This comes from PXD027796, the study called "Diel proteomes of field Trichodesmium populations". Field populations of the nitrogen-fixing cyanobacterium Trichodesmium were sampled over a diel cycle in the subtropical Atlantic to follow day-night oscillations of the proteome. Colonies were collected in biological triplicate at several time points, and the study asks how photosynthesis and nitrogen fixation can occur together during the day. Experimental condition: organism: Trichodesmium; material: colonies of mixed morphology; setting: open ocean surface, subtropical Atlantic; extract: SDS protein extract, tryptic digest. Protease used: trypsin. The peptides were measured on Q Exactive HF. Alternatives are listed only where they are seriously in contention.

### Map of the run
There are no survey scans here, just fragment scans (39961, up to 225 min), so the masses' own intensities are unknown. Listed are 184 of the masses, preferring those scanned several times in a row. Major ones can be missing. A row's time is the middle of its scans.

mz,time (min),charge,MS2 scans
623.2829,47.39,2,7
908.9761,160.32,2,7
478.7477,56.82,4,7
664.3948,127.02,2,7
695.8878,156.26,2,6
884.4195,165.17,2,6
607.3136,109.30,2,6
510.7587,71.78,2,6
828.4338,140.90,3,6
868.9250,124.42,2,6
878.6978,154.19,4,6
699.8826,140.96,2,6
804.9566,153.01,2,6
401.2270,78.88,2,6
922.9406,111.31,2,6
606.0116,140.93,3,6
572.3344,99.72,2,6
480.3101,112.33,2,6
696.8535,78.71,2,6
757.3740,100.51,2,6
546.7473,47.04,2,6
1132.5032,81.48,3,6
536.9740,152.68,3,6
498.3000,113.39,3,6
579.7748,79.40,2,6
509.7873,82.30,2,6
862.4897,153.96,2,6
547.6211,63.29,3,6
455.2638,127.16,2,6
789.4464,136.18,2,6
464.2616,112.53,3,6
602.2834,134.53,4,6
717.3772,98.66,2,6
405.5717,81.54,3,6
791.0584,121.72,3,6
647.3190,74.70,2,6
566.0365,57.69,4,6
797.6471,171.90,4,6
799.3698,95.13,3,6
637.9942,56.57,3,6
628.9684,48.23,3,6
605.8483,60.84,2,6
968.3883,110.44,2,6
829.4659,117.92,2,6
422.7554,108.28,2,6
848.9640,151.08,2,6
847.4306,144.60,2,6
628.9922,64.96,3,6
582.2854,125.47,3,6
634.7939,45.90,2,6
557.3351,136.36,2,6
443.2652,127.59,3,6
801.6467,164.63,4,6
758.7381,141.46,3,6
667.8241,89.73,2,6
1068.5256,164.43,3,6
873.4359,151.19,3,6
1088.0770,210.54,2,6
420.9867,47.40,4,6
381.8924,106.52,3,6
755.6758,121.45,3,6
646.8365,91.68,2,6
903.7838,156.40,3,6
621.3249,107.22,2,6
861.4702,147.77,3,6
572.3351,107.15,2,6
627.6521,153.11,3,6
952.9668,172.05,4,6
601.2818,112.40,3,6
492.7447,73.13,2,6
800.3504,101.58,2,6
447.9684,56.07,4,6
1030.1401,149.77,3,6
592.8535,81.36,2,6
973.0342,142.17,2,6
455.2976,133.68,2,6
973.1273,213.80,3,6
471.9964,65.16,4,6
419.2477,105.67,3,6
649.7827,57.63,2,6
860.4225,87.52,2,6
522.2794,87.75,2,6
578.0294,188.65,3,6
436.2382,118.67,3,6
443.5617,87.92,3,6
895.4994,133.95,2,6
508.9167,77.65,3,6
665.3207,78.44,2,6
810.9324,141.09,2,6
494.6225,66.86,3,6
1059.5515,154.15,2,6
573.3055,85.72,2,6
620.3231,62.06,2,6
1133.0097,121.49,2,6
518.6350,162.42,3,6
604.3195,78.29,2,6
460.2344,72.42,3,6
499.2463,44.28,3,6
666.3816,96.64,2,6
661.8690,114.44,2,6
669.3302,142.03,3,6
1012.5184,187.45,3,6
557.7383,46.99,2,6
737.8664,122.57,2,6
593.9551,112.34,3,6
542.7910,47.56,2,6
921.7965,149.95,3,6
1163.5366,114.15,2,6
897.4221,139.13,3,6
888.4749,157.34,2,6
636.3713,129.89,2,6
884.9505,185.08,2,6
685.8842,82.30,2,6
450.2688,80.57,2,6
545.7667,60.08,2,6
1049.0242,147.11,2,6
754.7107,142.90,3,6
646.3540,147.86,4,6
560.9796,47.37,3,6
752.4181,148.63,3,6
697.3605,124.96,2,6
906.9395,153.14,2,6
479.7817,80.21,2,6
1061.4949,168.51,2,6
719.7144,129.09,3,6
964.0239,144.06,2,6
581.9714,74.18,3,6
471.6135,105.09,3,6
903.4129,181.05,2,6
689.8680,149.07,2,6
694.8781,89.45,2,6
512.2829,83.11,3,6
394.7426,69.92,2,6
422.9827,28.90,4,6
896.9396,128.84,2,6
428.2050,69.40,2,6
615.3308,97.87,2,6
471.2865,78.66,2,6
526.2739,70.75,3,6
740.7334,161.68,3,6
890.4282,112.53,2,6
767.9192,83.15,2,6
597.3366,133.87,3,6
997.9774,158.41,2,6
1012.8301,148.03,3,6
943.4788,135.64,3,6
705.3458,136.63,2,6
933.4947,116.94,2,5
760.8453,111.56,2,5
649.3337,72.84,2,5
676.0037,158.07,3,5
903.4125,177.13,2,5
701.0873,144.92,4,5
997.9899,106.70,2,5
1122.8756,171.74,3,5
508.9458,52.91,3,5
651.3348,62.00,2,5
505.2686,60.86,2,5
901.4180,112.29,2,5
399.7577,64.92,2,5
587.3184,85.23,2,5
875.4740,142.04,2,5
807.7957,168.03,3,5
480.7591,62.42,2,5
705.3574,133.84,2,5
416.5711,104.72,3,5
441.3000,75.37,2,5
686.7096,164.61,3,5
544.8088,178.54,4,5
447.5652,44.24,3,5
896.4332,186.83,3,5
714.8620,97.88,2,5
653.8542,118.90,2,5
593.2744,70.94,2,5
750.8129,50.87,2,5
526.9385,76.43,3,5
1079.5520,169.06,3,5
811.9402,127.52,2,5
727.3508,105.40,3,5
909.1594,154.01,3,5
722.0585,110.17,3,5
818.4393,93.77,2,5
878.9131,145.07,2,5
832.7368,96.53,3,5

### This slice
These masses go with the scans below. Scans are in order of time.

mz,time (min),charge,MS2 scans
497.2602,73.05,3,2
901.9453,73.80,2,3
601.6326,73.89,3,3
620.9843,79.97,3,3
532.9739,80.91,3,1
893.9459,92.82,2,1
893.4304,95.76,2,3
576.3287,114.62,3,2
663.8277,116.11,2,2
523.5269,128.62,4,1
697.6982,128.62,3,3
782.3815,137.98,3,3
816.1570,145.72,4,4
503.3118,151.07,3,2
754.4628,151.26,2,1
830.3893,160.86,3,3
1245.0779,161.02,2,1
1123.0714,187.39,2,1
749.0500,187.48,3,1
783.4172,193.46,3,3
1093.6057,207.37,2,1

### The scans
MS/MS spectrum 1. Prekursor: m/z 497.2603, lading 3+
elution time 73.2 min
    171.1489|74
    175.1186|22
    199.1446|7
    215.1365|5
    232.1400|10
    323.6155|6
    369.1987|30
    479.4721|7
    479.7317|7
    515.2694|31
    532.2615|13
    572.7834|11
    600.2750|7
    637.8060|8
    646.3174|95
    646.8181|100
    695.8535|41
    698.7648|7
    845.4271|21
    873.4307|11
Annotation: 646.8181 is y11(2+) M+1 | 646.3174 is y11(2+) | 171.1489 is a2 | 695.8535 is y12(2+) | 515.2694 is y9(2+) | 369.1987 is y3 | 175.1186 is y1 | 845.4271 is b8 | 532.2615 is y4 | 572.7834 is y10(2+) | 873.4307 is y8 | 232.1400 is y2 | 637.8060 is y11-17(2+) | 199.1446 is b2
Interpretation: VVFDRGGNLYHGR
Certainty: 0.75
Other possibilities: VVFDRGGNIYHGR - 0.25

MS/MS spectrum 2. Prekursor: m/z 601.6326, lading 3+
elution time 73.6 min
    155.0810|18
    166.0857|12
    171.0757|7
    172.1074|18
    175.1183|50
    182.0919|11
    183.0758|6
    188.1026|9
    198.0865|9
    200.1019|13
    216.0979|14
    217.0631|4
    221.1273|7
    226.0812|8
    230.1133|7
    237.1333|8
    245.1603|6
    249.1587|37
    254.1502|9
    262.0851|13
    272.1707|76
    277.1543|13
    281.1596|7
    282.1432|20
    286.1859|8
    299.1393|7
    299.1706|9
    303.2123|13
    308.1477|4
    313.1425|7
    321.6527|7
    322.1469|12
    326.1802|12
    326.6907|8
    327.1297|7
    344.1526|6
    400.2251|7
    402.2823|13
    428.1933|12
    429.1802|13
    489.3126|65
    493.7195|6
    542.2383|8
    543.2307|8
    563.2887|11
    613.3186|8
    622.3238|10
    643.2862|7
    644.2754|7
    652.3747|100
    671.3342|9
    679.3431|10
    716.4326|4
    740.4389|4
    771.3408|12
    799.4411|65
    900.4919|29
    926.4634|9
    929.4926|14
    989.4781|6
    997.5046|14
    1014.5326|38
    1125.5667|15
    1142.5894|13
Annotation: 652.3747 is y5 | 489.3126 is y4 | 799.4411 is y6 | 175.1183 is y1 | 1014.5326 is y8 | 900.4919 is y7 | 282.1432 is b3-17 | 172.1074 is a2 | 1125.5667 is y9-17 | 216.0979 is internal-NT | 997.5046 is y8-17 | 200.1019 is b2 | 262.0851 is internal-M[Oxidation]N | 1142.5894 is y9 | 303.2123 is y2 | 402.2823 is y3 | 429.1802 is b4-17 | 771.3408 is b7-18 | 428.1933 is b4-18 | 563.2887 is y9-17(2+) | 182.0919 is b2-18 | 679.3431 is y11(2+) | 622.3238 is y10(2+) | 299.1706 is b3 | 198.0865 is internal-NT-18 | 188.1026 is internal-NT-28 | 542.2383 is b5-18 | 286.1859 is y2-17 | 613.3186 is y10-18(2+) | 326.6907 is y5(2+) | 643.2862 is b6-18 | 281.1596 is b3-18 | 230.1133 is internal-TQ | 400.2251 is y6(2+) | 245.1603 is y4(2+) | 183.0758 is b2-17 | 344.1526 is internal-NTQ
Interpretation: QAVM[Oxidation]NTQNTFYSVKR
Certainty: 0.99

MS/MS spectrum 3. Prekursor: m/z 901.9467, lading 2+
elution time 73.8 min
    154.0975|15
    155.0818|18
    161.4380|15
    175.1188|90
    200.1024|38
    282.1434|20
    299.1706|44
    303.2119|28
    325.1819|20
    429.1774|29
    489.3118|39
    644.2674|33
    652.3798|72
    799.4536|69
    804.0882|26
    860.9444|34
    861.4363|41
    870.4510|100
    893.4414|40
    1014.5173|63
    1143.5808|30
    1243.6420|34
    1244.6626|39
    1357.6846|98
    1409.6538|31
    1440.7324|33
Same neutral mass as scan 2, in a different charge state and at about the same time. Shared peaks include scan 2's b2, b3, y1, y2, y4, y5 and y6.
Annotation: 1357.6846 is y11 | 175.1188 is y1 | 652.3798 is y5 | 799.4536 is y6 | 299.1706 is b3 | 893.4414 is p-17(2+) | 489.3118 is y4 | 200.1024 is b2 | 1243.6420 is y10 | 644.2674 is b6-17 | 429.1774 is b4-17 | 303.2119 is y2 | 282.1434 is b3-17
Interpretation: QAVM[Oxidation]NTQNTFYSVKR
Certainty: 0.99

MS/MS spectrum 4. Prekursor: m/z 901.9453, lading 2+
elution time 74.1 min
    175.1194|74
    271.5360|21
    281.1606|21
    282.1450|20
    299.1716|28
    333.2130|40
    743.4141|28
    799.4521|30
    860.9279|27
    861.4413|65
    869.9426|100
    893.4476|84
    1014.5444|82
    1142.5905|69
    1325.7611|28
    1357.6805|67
The same neutral mass as scan 2, in a different charge state and at about the same time. The peaks in common include scan 2's b3, y1, y6, y8 and y9.
Annotation: 869.9426 is p-64(2+) | 893.4476 is p-17(2+) | 1014.5444 is y8 | 175.1194 is y1 | 1142.5905 is y9 | 1357.6805 is y11 | 799.4521 is y6 | 299.1716 is b3 | 281.1606 is b3-18 | 282.1450 is b3-17
Interpretation: QAVM[Oxidation]NTQNTFYSVKR
Certainty: 0.90

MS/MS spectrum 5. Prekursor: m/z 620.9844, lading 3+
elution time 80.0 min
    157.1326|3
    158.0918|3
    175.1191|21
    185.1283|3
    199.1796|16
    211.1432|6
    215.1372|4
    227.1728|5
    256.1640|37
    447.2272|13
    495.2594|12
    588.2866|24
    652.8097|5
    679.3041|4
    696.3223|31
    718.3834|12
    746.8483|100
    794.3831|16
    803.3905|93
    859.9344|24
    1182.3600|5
Annotation: 746.8483 is y14(2+) | 803.3905 is y15(2+) | 256.1640 is b3 | 696.3223 is y13(2+) | 588.2866 is y11(2+) | 859.9344 is y16(2+) | 175.1191 is y1 | 199.1796 is internal-IL-28 | 794.3831 is y15-18(2+) | 447.2272 is y4 | 495.2594 is y9(2+) | 718.3834 is y7 | 227.1728 is internal-IL | 652.8097 is y12(2+) | 215.1372 is internal-LT | 158.0918 is y1-17 | 157.1326 is internal-AI-28 | 185.1283 is internal-AI
Interpretation: AAILTSEGERDSAINSAR
Certainty: 0.99

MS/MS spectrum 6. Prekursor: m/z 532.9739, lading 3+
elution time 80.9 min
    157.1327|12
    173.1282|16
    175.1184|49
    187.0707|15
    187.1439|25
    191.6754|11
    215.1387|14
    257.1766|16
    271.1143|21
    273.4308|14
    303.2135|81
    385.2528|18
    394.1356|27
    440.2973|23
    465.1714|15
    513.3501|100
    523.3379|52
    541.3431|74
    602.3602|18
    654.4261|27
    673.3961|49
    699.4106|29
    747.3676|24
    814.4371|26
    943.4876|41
Annotation: 513.3501 is y4 | 303.2135 is y2 | 541.3431 is b5 | 523.3379 is b5-18 | 943.4876 is y8 | 699.4106 is y6 | 654.4261 is b6 | 814.4371 is y7 | 187.1439 is internal-TL-28 | 440.2973 is b4 | 257.1766 is y4(2+) | 187.0707 is internal-GE | 215.1387 is internal-TL
Interpretation: RAIVTLEDGEPIRK
Certainty: 0.99

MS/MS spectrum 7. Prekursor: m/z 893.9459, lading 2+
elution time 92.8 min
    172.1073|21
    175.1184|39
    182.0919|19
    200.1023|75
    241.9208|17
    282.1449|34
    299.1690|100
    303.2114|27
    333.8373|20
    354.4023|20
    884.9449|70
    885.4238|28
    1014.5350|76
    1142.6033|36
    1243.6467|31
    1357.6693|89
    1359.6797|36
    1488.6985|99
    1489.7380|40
Relative to scan 2, the neutral mass is about 16.00 Da lighter. Recurring here: that scan's b2, b3, y1, y2, y8 and y9.
Annotation: 299.1690 is b3 | 1488.6985 is y12 | 1357.6693 is y11 | 1014.5350 is y8 | 200.1023 is b2 | 884.9449 is p-18(2+) | 175.1184 is y1 | 1142.6033 is y9 | 282.1449 is b3-17 | 1243.6467 is y10 | 885.4238 is p-17(2+) | 303.2114 is y2 | 172.1073 is a2 | 182.0919 is b2-18
Interpretation: QAVMNTQNTFYSVKR
Certainty: 0.99

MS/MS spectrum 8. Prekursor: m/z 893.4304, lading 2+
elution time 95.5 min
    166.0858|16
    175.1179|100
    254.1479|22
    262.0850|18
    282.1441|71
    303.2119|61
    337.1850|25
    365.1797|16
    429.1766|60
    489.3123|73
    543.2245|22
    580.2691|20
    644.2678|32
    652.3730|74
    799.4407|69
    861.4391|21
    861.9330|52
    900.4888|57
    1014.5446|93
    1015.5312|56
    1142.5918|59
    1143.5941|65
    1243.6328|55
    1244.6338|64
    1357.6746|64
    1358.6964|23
Against scan 2, this peptide measures about 17.03 Da lighter. The peaks in common include that scan's y1, y2, y4, y5, y6, y7 and y9. Moved by the same mass: that scan's b3 to 282.1441.
Annotation: 175.1179 is y1 | 652.3730 is y5 | 489.3123 is y4 | 282.1441 is b3 | 799.4407 is y6 | 1143.5941 is y9 M+1 | 1244.6338 is y10 M+1 | 1357.6746 is y11 | 303.2119 is y2 | 429.1766 is b4 | 1142.5918 is y9 | 900.4888 is y7 | 1243.6328 is y10 | 644.2678 is b6 | 543.2245 is b5 | 254.1479 is a3 | 580.2691 is b6-64 | 262.0850 is internal-M[Oxidation]N | 365.1797 is b4-64
Interpretation: [Gln->pyro-Glu]-QAVM[Oxidation]NTQNTFYSVKR
Certainty: 0.99

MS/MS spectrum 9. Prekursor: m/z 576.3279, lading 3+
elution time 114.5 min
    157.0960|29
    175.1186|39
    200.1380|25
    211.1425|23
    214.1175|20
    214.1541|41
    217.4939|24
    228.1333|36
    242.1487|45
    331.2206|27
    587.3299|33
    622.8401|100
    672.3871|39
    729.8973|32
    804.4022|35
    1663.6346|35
Annotation: 622.8401 is y12(2+) | 242.1487 is internal-VAA | 175.1186 is y1 | 672.3871 is y13(2+) | 228.1333 is internal-LN | 804.4022 is y7 | 587.3299 is y11(2+) | 157.0960 is b2 | 331.2206 is y2 | 200.1380 is internal-KA | 214.1175 is internal-NV
Interpretation: GVLNVAAVKAPGFGDRR
Certainty: 0.90

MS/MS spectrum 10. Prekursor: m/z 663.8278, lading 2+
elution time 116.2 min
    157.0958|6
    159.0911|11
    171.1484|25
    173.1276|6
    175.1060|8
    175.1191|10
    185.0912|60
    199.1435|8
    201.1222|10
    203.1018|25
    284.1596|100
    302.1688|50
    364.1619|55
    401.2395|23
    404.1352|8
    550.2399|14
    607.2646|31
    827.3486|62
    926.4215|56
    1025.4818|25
Annotation: 284.1596 is b3-18 | 827.3486 is y7 | 185.0912 is b2-18 | 926.4215 is y8 | 364.1619 is y3 | 302.1688 is b3 | 607.2646 is y5 | 1025.4818 is y9 | 203.1018 is b2 | 171.1484 is internal-VV-28 | 401.2395 is b4 | 550.2399 is y4 | 159.0911 is imm. W | 201.1222 is internal-TV | 175.1060 is a2 | 404.1352 is internal-GWC[Carbamidomethyl] | 199.1435 is internal-VV | 157.0958 is internal-VG | 173.1276 is internal-TV-28
Interpretation: TTVVVGYGWC[Carbamidomethyl]GK
Certainty: 0.99

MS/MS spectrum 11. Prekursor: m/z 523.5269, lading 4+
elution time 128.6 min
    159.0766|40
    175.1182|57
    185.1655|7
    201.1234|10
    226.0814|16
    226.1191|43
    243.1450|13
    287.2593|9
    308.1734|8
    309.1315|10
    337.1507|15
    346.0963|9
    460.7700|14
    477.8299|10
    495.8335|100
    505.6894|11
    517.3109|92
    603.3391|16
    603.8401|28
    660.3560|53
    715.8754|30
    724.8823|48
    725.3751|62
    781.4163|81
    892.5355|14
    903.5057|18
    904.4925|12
Annotation: 517.3109 is y8(2+) | 781.4163 is y13(2+) | 175.1182 is y1 | 660.3560 is y11(2+) | 724.8823 is y12(2+) | 159.0766 is b2 | 715.8754 is y12-18(2+) | 903.5057 is y7-17 | 603.3391 is y10(2+) | 460.7700 is y7(2+) | 243.1450 is internal-NK | 201.1234 is internal-TV
Interpretation: SAENKLENGDITVREFIR
Certainty: 0.90

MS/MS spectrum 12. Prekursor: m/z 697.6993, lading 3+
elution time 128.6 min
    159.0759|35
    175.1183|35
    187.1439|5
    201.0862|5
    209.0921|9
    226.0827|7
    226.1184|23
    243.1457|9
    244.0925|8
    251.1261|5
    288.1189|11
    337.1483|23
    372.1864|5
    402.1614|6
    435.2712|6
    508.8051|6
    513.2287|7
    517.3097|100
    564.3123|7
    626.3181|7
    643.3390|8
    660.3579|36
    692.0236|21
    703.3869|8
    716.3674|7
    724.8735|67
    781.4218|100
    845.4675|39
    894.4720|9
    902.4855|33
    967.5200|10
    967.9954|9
Same neutral mass as scan 11, at another charge and at about the same time. Recurring here: scan 11's b2, y1, y8(2+), y11(2+), y12(2+) and y13(2+).
Annotation: 517.3097 is y8(2+) | 781.4218 is y13(2+) | 724.8735 is y12(2+) | 845.4675 is y14(2+) | 660.3579 is y11(2+) | 175.1183 is y1 | 159.0759 is b2 | 902.4855 is y15(2+) | 692.0236 is p-17(3+) | 288.1189 is b3 | 243.1457 is internal-NK | 244.0925 is internal-EN | 703.3869 is y5-17 | 643.3390 is b6 | 626.3181 is b6-17 | 513.2287 is b5-17 | 226.0827 is internal-EN-18 | 716.3674 is y12-17(2+) | 564.3123 is y4 | 402.1614 is b4 | 435.2712 is y3 | 372.1864 is internal-ENK | 201.0862 is internal-AE
Interpretation: SAENKLENGDITVREFIR
Certainty: 0.99

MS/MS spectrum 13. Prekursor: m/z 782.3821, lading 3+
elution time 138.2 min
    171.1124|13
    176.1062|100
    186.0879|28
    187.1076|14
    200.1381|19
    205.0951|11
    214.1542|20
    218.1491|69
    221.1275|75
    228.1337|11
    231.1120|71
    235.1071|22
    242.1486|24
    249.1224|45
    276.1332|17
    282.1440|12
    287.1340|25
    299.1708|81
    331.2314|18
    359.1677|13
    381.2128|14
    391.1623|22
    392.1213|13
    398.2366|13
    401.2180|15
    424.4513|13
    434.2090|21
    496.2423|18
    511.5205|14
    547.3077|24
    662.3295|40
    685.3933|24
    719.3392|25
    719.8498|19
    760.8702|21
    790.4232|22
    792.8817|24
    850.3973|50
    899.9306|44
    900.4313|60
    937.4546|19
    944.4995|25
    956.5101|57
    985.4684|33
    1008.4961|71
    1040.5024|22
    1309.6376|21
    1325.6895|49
Annotation: 299.1708 is internal-QGL | 221.1275 is a2 | 231.1120 is b2-18 | 1008.4961 is y9 | 218.1491 is y2 | 900.4313 is b17(2+) M+1 | 850.3973 is y16(2+) | 249.1224 is b2 | 899.9306 is b17(2+) | 662.3295 is y6 | 186.0879 is internal-QG | 287.1340 is internal-TQG | 944.4995 is y9-64 | 719.3392 is y14(2+) | 547.3077 is y5 | 792.8817 is y15(2+) | 1040.5024 is y20-17(2+) | 391.1623 is internal-M[Oxidation]KD | 790.4232 is y7 | 1309.6376 is y12 | 434.2090 is b4 | 937.4546 is y8 | 200.1381 is y2-18 | 496.2423 is y9-17(2+) | 331.2314 is y3 | 276.1332 is internal-FGA | 359.1677 is b3-18 | 171.1124 is internal-GL | 398.2366 is internal-QGLV | 205.0951 is internal-FG
Interpretation: FTQGLVDFGASDVAM[Oxidation]KDSEIAK
Certainty: 0.99

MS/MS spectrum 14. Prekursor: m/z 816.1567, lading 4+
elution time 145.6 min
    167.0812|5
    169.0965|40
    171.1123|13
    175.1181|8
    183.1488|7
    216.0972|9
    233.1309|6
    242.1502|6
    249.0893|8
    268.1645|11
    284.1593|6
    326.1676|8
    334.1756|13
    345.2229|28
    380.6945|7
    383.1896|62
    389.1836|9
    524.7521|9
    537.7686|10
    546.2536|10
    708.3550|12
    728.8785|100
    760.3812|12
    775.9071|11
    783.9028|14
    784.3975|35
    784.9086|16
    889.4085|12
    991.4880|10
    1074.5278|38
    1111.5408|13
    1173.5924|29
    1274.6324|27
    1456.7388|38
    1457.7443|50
Annotation: 728.8785 is y13(2+) | 383.1896 is internal-PAVD | 1457.7443 is y13 M+1 | 169.0965 is internal-PA | 1074.5278 is y9 | 1456.7388 is y13 | 784.3975 is y14-17(2+) | 1173.5924 is y10 | 345.2229 is y3 | 783.9028 is y14-18(2+) | 171.1123 is b2 | 334.1756 is b3 | 889.4085 is y7 | 268.1645 is internal-PAV | 537.7686 is y9(2+) | 389.1836 is internal-M[Oxidation]LQ | 326.1676 is internal-DPL | 175.1181 is y1 | 249.0893 is internal-TM[Oxidation] | 284.1593 is internal-PSV | 242.1502 is internal-LQ
Interpretation: GIYPAVDPLDSTSTM[Oxidation]LQPSVVGKEHYDVAR
Certainty: 0.90

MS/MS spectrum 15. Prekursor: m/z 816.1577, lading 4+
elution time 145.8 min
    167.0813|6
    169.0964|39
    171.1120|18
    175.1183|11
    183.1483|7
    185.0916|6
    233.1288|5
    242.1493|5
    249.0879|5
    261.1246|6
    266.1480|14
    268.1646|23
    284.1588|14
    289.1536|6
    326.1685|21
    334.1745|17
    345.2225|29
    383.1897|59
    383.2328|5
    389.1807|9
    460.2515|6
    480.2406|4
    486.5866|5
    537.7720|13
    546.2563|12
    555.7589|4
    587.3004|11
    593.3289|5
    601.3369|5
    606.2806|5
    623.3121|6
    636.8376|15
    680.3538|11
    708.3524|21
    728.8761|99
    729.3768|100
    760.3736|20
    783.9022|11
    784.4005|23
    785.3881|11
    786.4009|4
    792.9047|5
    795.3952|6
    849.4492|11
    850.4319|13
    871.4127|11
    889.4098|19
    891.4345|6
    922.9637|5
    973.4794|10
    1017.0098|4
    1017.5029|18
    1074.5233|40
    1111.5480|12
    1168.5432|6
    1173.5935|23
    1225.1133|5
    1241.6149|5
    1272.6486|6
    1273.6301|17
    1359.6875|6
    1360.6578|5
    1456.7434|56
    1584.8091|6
Same precursor as scan 14 and at about the same time. Recurring here: that scan's y1, y3, y7, y9, y9(2+), y10, y13 and y13(2+).
Annotation: 729.3768 is y13(2+) M+1 | 728.8761 is y13(2+) | 383.1897 is internal-PAVD | 1456.7434 is y13 | 1074.5233 is y9 | 169.0964 is internal-PA | 345.2225 is y3 | 268.1646 is internal-PAV | 1173.5935 is y10 | 784.4005 is y14-17(2+) | 326.1685 is internal-DPL | 760.3736 is y6 | 889.4098 is y7 | 1017.5029 is y8 | 171.1120 is b2 | 1273.6301 is y23(2+) | 334.1745 is b3 | 636.8376 is y11(2+) | 284.1588 is internal-PSV | 266.1480 is internal-PSV-18 | 537.7720 is y9(2+) | 849.4492 is y15(2+) | 587.3004 is y10(2+) | 680.3538 is y12(2+) | 871.4127 is y7-18 | 783.9022 is y14-18(2+) | 175.1183 is y1 | 973.4794 is y17(2+) | 389.1807 is internal-M[Oxidation]LQ | 185.0916 is internal-PS | 1272.6486 is y11 | 261.1246 is internal-YP | 623.3121 is y5 | 167.0813 is internal-PS-18 | 1168.5432 is y21(2+) | 1584.8091 is y14 | 460.2515 is y4 | 1359.6875 is y12 | 795.3952 is b8-18 | 792.9047 is y14(2+) | 233.1288 is internal-YP-28 | 593.3289 is internal-PAVDPL | 242.1493 is internal-LQ | 1225.1133 is y22(2+) | 249.0879 is internal-TM[Oxidation] | 606.2806 is y5-17 | 601.3369 is b6 | 922.9637 is y16(2+) | 1017.0098 is y18(2+) | 480.2406 is internal-PAVDP
Interpretation: GIYPAVDPLDSTSTM[Oxidation]LQPSVVGKEHYDVAR
Certainty: 0.99

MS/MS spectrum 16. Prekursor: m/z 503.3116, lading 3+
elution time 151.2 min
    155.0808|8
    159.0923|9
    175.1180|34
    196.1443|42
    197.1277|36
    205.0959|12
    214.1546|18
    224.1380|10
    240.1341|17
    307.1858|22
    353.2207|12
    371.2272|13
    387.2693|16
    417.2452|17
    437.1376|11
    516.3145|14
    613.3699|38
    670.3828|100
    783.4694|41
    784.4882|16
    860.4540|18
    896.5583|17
Annotation: 670.3828 is y6 | 783.4694 is y7 | 613.3699 is y5 | 175.1180 is y1 | 307.1858 is y5(2+) | 214.1546 is a2 | 896.5583 is y8 | 387.2693 is y3 | 516.3145 is y4 | 371.2272 is internal-LEK | 224.1380 is b2-18 | 155.0808 is internal-GP
Interpretation: QILEKLLGPELVR
Certainty: 0.99

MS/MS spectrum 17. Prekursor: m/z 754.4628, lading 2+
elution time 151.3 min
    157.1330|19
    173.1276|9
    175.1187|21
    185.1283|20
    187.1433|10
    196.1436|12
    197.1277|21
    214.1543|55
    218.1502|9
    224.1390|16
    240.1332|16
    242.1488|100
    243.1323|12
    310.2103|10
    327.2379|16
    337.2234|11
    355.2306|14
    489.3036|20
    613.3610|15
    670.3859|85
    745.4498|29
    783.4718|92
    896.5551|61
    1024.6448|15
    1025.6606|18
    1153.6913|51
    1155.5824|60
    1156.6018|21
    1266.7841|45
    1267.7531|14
Same neutral mass as scan 16, at another charge and at about the same time. Shared peaks include scan 16's y1, y5, y6, y7 and y8.
Annotation: 242.1488 is b2 | 783.4718 is y7 | 670.3859 is y6 | 896.5551 is y8 | 214.1543 is a2 | 1153.6913 is y10 | 1266.7841 is y11 | 745.4498 is p-18(2+) | 175.1187 is y1 | 327.2379 is a3 | 224.1390 is b2-18 | 1024.6448 is y9 | 613.3610 is y5 | 355.2306 is b3 | 243.1323 is internal-LE | 337.2234 is b3-18
Interpretation: QILEKLLGPELVR
Certainty: 0.99

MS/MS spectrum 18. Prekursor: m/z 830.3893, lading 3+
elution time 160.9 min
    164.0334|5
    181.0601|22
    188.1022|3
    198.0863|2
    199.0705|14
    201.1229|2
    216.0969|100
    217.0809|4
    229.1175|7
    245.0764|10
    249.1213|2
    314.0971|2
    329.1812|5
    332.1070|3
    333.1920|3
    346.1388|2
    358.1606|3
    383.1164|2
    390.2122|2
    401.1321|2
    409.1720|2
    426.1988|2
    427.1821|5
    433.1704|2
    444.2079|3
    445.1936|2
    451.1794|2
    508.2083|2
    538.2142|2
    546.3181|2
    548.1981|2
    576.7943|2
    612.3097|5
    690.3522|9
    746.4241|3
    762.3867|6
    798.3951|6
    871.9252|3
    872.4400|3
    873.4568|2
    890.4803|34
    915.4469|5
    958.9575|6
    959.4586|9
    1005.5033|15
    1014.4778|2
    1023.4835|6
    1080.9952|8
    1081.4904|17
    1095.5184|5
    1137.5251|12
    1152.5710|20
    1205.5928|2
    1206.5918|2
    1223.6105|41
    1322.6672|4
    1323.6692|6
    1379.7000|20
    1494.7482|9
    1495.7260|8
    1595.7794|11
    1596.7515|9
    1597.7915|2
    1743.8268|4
Annotation: 216.0969 is b2 | 1223.6105 is y11 | 890.4803 is y8 | 1152.5710 is y10 | 1379.7000 is y13 | 1081.4904 is y20(2+) M+1 | 1005.5033 is y9 | 199.0705 is b2-17 | 1137.5251 is y21(2+) | 1595.7794 is y15 | 245.0764 is internal-DE | 690.3522 is y13(2+) | 959.4586 is y18(2+) M+1 | 1494.7482 is y14 | 1080.9952 is y20(2+) | 229.1175 is internal-ID | 1323.6692 is y12 M+1 | 958.9575 is y18(2+) | 798.3951 is y15(2+) | 1023.4835 is y19(2+) | 427.1821 is b4-17 | 612.3097 is y11(2+) | 329.1812 is b3 | 915.4469 is y17(2+) | 217.0809 is internal-ES | 1322.6672 is y12 | 333.1920 is y2 | 358.1606 is internal-IDE | 746.4241 is y6 | 188.1022 is a2 | 444.2079 is b4 | 332.1070 is internal-DES | 871.9252 is y16(2+) | 198.0863 is b2-18 | 390.2122 is y3 | 314.0971 is internal-DES-18 | 1206.5918 is y11-17 | 576.7943 is y10(2+) | 1205.5928 is y11-18 | 451.1794 is internal-ESSF | 1014.4778 is y19-18(2+) | 546.3181 is y4 | 873.4568 is y8-17 | 201.1229 is internal-SI | 445.1936 is internal-IDES | 426.1988 is b4-18 | 249.1213 is internal-FT
Interpretation: SQIDESSFTDGVAFDGSSIRGWK
Certainty: 0.99

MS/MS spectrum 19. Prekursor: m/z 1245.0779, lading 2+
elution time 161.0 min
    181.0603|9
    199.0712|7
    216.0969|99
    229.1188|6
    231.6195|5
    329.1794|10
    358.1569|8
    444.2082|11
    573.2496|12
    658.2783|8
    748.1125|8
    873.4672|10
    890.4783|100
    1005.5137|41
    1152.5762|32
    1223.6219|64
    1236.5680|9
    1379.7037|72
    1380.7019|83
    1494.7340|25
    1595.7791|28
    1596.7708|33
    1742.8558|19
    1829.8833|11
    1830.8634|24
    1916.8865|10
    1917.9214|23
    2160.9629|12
The same neutral mass as scan 18, in a different charge state and at about the same time. The peaks in common include scan 18's b4, y8, y9, y10, y11, y13, y14 and y15.
Annotation: 890.4783 is y8 | 216.0969 is b2 | 1380.7019 is y13 M+1 | 1379.7037 is y13 | 1223.6219 is y11 | 1005.5137 is y9 | 1596.7708 is y15 M+1 | 1152.5762 is y10 | 1595.7791 is y15 | 1494.7340 is y14 | 1742.8558 is y16 | 573.2496 is b5 | 2160.9629 is y20 | 1829.8833 is y17 | 444.2082 is b4 | 329.1794 is b3 | 1916.8865 is y18 | 873.4672 is y8-17 | 1236.5680 is p-17(2+) | 199.0712 is b2-17 | 229.1188 is internal-ID
Interpretation: SQIDESSFTDGVAFDGSSIRGWK
Certainty: 0.99

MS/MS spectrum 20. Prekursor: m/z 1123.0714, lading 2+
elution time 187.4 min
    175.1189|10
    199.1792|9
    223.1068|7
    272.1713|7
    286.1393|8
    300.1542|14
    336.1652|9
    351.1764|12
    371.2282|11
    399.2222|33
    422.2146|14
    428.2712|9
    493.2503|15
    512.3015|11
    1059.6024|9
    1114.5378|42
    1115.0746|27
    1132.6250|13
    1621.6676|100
Annotation: 493.2503 is b5 | 422.2146 is b4 | 351.1764 is b3 | 175.1189 is y1 | 428.2712 is y3 | 272.1713 is y2
Interpretation: NVHAAYTLEDFVQSLERPR
Certainty: 0.90

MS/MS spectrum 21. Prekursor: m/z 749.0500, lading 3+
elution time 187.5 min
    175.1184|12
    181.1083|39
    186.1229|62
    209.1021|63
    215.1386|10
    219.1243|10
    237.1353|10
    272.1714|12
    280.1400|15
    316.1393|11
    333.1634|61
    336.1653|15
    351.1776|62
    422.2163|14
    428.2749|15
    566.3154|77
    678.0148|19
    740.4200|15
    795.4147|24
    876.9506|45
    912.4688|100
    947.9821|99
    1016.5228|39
Same neutral mass as scan 20, at another charge and at about the same time. Recurring here: that scan's b3, b4, y1, y2 and y3.
Annotation: 912.4688 is y15(2+) | 947.9821 is y16(2+) | 566.3154 is y9(2+) | 209.1021 is internal-HA | 351.1776 is b3 | 186.1229 is a2 | 333.1634 is b3-18 | 876.9506 is y14(2+) | 181.1083 is internal-HA-28 | 1016.5228 is y17(2+) | 795.4147 is y13(2+) | 678.0148 is y17(3+) | 280.1400 is internal-HAA | 428.2749 is y3 | 422.2163 is b4 | 175.1184 is y1 | 272.1714 is y2 | 237.1353 is internal-VH | 215.1386 is internal-TL
Interpretation: NVHAAYTLEDFVQSLERPR
Certainty: 0.99

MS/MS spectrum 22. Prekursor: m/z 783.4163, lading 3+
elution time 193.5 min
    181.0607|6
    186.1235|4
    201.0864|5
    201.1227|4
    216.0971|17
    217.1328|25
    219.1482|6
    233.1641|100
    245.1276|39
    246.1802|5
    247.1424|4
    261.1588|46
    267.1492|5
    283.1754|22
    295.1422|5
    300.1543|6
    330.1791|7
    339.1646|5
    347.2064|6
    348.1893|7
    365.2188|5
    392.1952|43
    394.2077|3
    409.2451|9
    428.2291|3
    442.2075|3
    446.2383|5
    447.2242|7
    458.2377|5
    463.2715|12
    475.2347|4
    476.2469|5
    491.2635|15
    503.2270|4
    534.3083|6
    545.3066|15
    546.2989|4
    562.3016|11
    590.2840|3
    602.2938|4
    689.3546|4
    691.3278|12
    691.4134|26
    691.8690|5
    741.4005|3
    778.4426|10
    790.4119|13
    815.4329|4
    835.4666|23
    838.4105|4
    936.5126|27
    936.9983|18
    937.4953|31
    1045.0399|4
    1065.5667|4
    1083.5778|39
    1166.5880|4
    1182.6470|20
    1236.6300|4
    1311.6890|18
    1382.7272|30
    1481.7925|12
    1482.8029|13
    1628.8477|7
Annotation: 233.1641 is a2 | 261.1588 is b2 | 392.1952 is internal-PFF | 1083.5778 is y10 | 245.1276 is internal-PF | 937.4953 is y17(2+) M+1 | 1382.7272 is y13 | 936.5126 is y9 | 691.4134 is y6 | 217.1328 is internal-PF-28 | 835.4666 is y8 | 283.1754 is internal-PGK | 1182.6470 is y11 | 1311.6890 is y12 | 936.9983 is y17(2+) | 216.0971 is internal-SQ | 491.2635 is internal-PFFV | 545.3066 is internal-PGKYV | 1482.8029 is y14 M+1 | 1481.7925 is y14 | 562.3016 is internal-PFFVA | 778.4426 is y7 | 409.2451 is y3 | 447.2242 is internal-FVAE | 1628.8477 is y15 | 348.1893 is b3 | 330.1791 is b3-18 | 300.1543 is internal-VAE | 219.1482 is internal-FV-28 | 446.2383 is internal-PGKY | 201.0864 is internal-AE | 476.2469 is b4 | 295.1422 is internal-FF | 458.2377 is b4-18 | 691.8690 is y13(2+) | 246.1802 is y2 | 267.1492 is internal-FF-28 | 1065.5667 is y10-18 | 247.1424 is internal-FV | 1166.5880 is b10 | 201.1227 is internal-LS | 186.1235 is internal-GK | 741.4005 is y14(2+) | 394.2077 is internal-FFV
Interpretation: FLSQPFFVAEVFTGSPGKYVK
Certainty: 0.99

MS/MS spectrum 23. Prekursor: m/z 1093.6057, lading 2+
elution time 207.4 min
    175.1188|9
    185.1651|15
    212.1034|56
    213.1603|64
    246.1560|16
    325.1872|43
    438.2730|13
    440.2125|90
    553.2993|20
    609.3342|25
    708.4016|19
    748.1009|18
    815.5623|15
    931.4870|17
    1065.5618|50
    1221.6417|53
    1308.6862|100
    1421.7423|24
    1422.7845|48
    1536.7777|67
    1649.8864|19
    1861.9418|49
Annotation: 1308.6862 is y12 | 440.2125 is internal-PNLD | 1536.7777 is y14 | 213.1603 is b2 | 212.1034 is internal-PN | 1221.6417 is y11 | 1065.5618 is y9 | 325.1872 is internal-LPN | 609.3342 is y5 | 1421.7423 is y13 | 553.2993 is internal-PNLDL | 708.4016 is y6 | 1649.8864 is y15 | 246.1560 is y2 | 185.1651 is a2 | 438.2730 is internal-LPNL | 175.1188 is y1
Interpretation: LVLPNLDLSGVDELVTYVAR
Certainty: 0.99

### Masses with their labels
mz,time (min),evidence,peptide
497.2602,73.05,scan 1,VVFDRGGNLYHGR (I or L uncertain)
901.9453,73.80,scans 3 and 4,QAVM[Oxidation]NTQNTFYSVKR
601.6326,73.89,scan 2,QAVM[Oxidation]NTQNTFYSVKR
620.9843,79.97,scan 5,AAILTSEGERDSAINSAR
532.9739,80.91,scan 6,RAIVTLEDGEPIRK
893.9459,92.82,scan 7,QAVMNTQNTFYSVKR
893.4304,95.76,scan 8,[Gln->pyro-Glu]-QAVM[Oxidation]NTQNTFYSVKR
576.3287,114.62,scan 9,GVLNVAAVKAPGFGDRR
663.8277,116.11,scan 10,TTVVVGYGWC[Carbamidomethyl]GK
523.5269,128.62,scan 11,SAENKLENGDITVREFIR
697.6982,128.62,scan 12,SAENKLENGDITVREFIR
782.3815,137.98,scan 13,FTQGLVDFGASDVAM[Oxidation]KDSEIAK
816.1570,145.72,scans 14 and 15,GIYPAVDPLDSTSTM[Oxidation]LQPSVVGKEHYDVAR
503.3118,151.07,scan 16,QILEKLLGPELVR
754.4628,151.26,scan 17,QILEKLLGPELVR
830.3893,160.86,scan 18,SQIDESSFTDGVAFDGSSIRGWK
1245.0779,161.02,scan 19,SQIDESSFTDGVAFDGSSIRGWK
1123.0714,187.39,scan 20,NVHAAYTLEDFVQSLERPR
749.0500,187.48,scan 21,NVHAAYTLEDFVQSLERPR
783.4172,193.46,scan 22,FLSQPFFVAEVFTGSPGKYVK
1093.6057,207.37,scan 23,LVLPNLDLSGVDELVTYVAR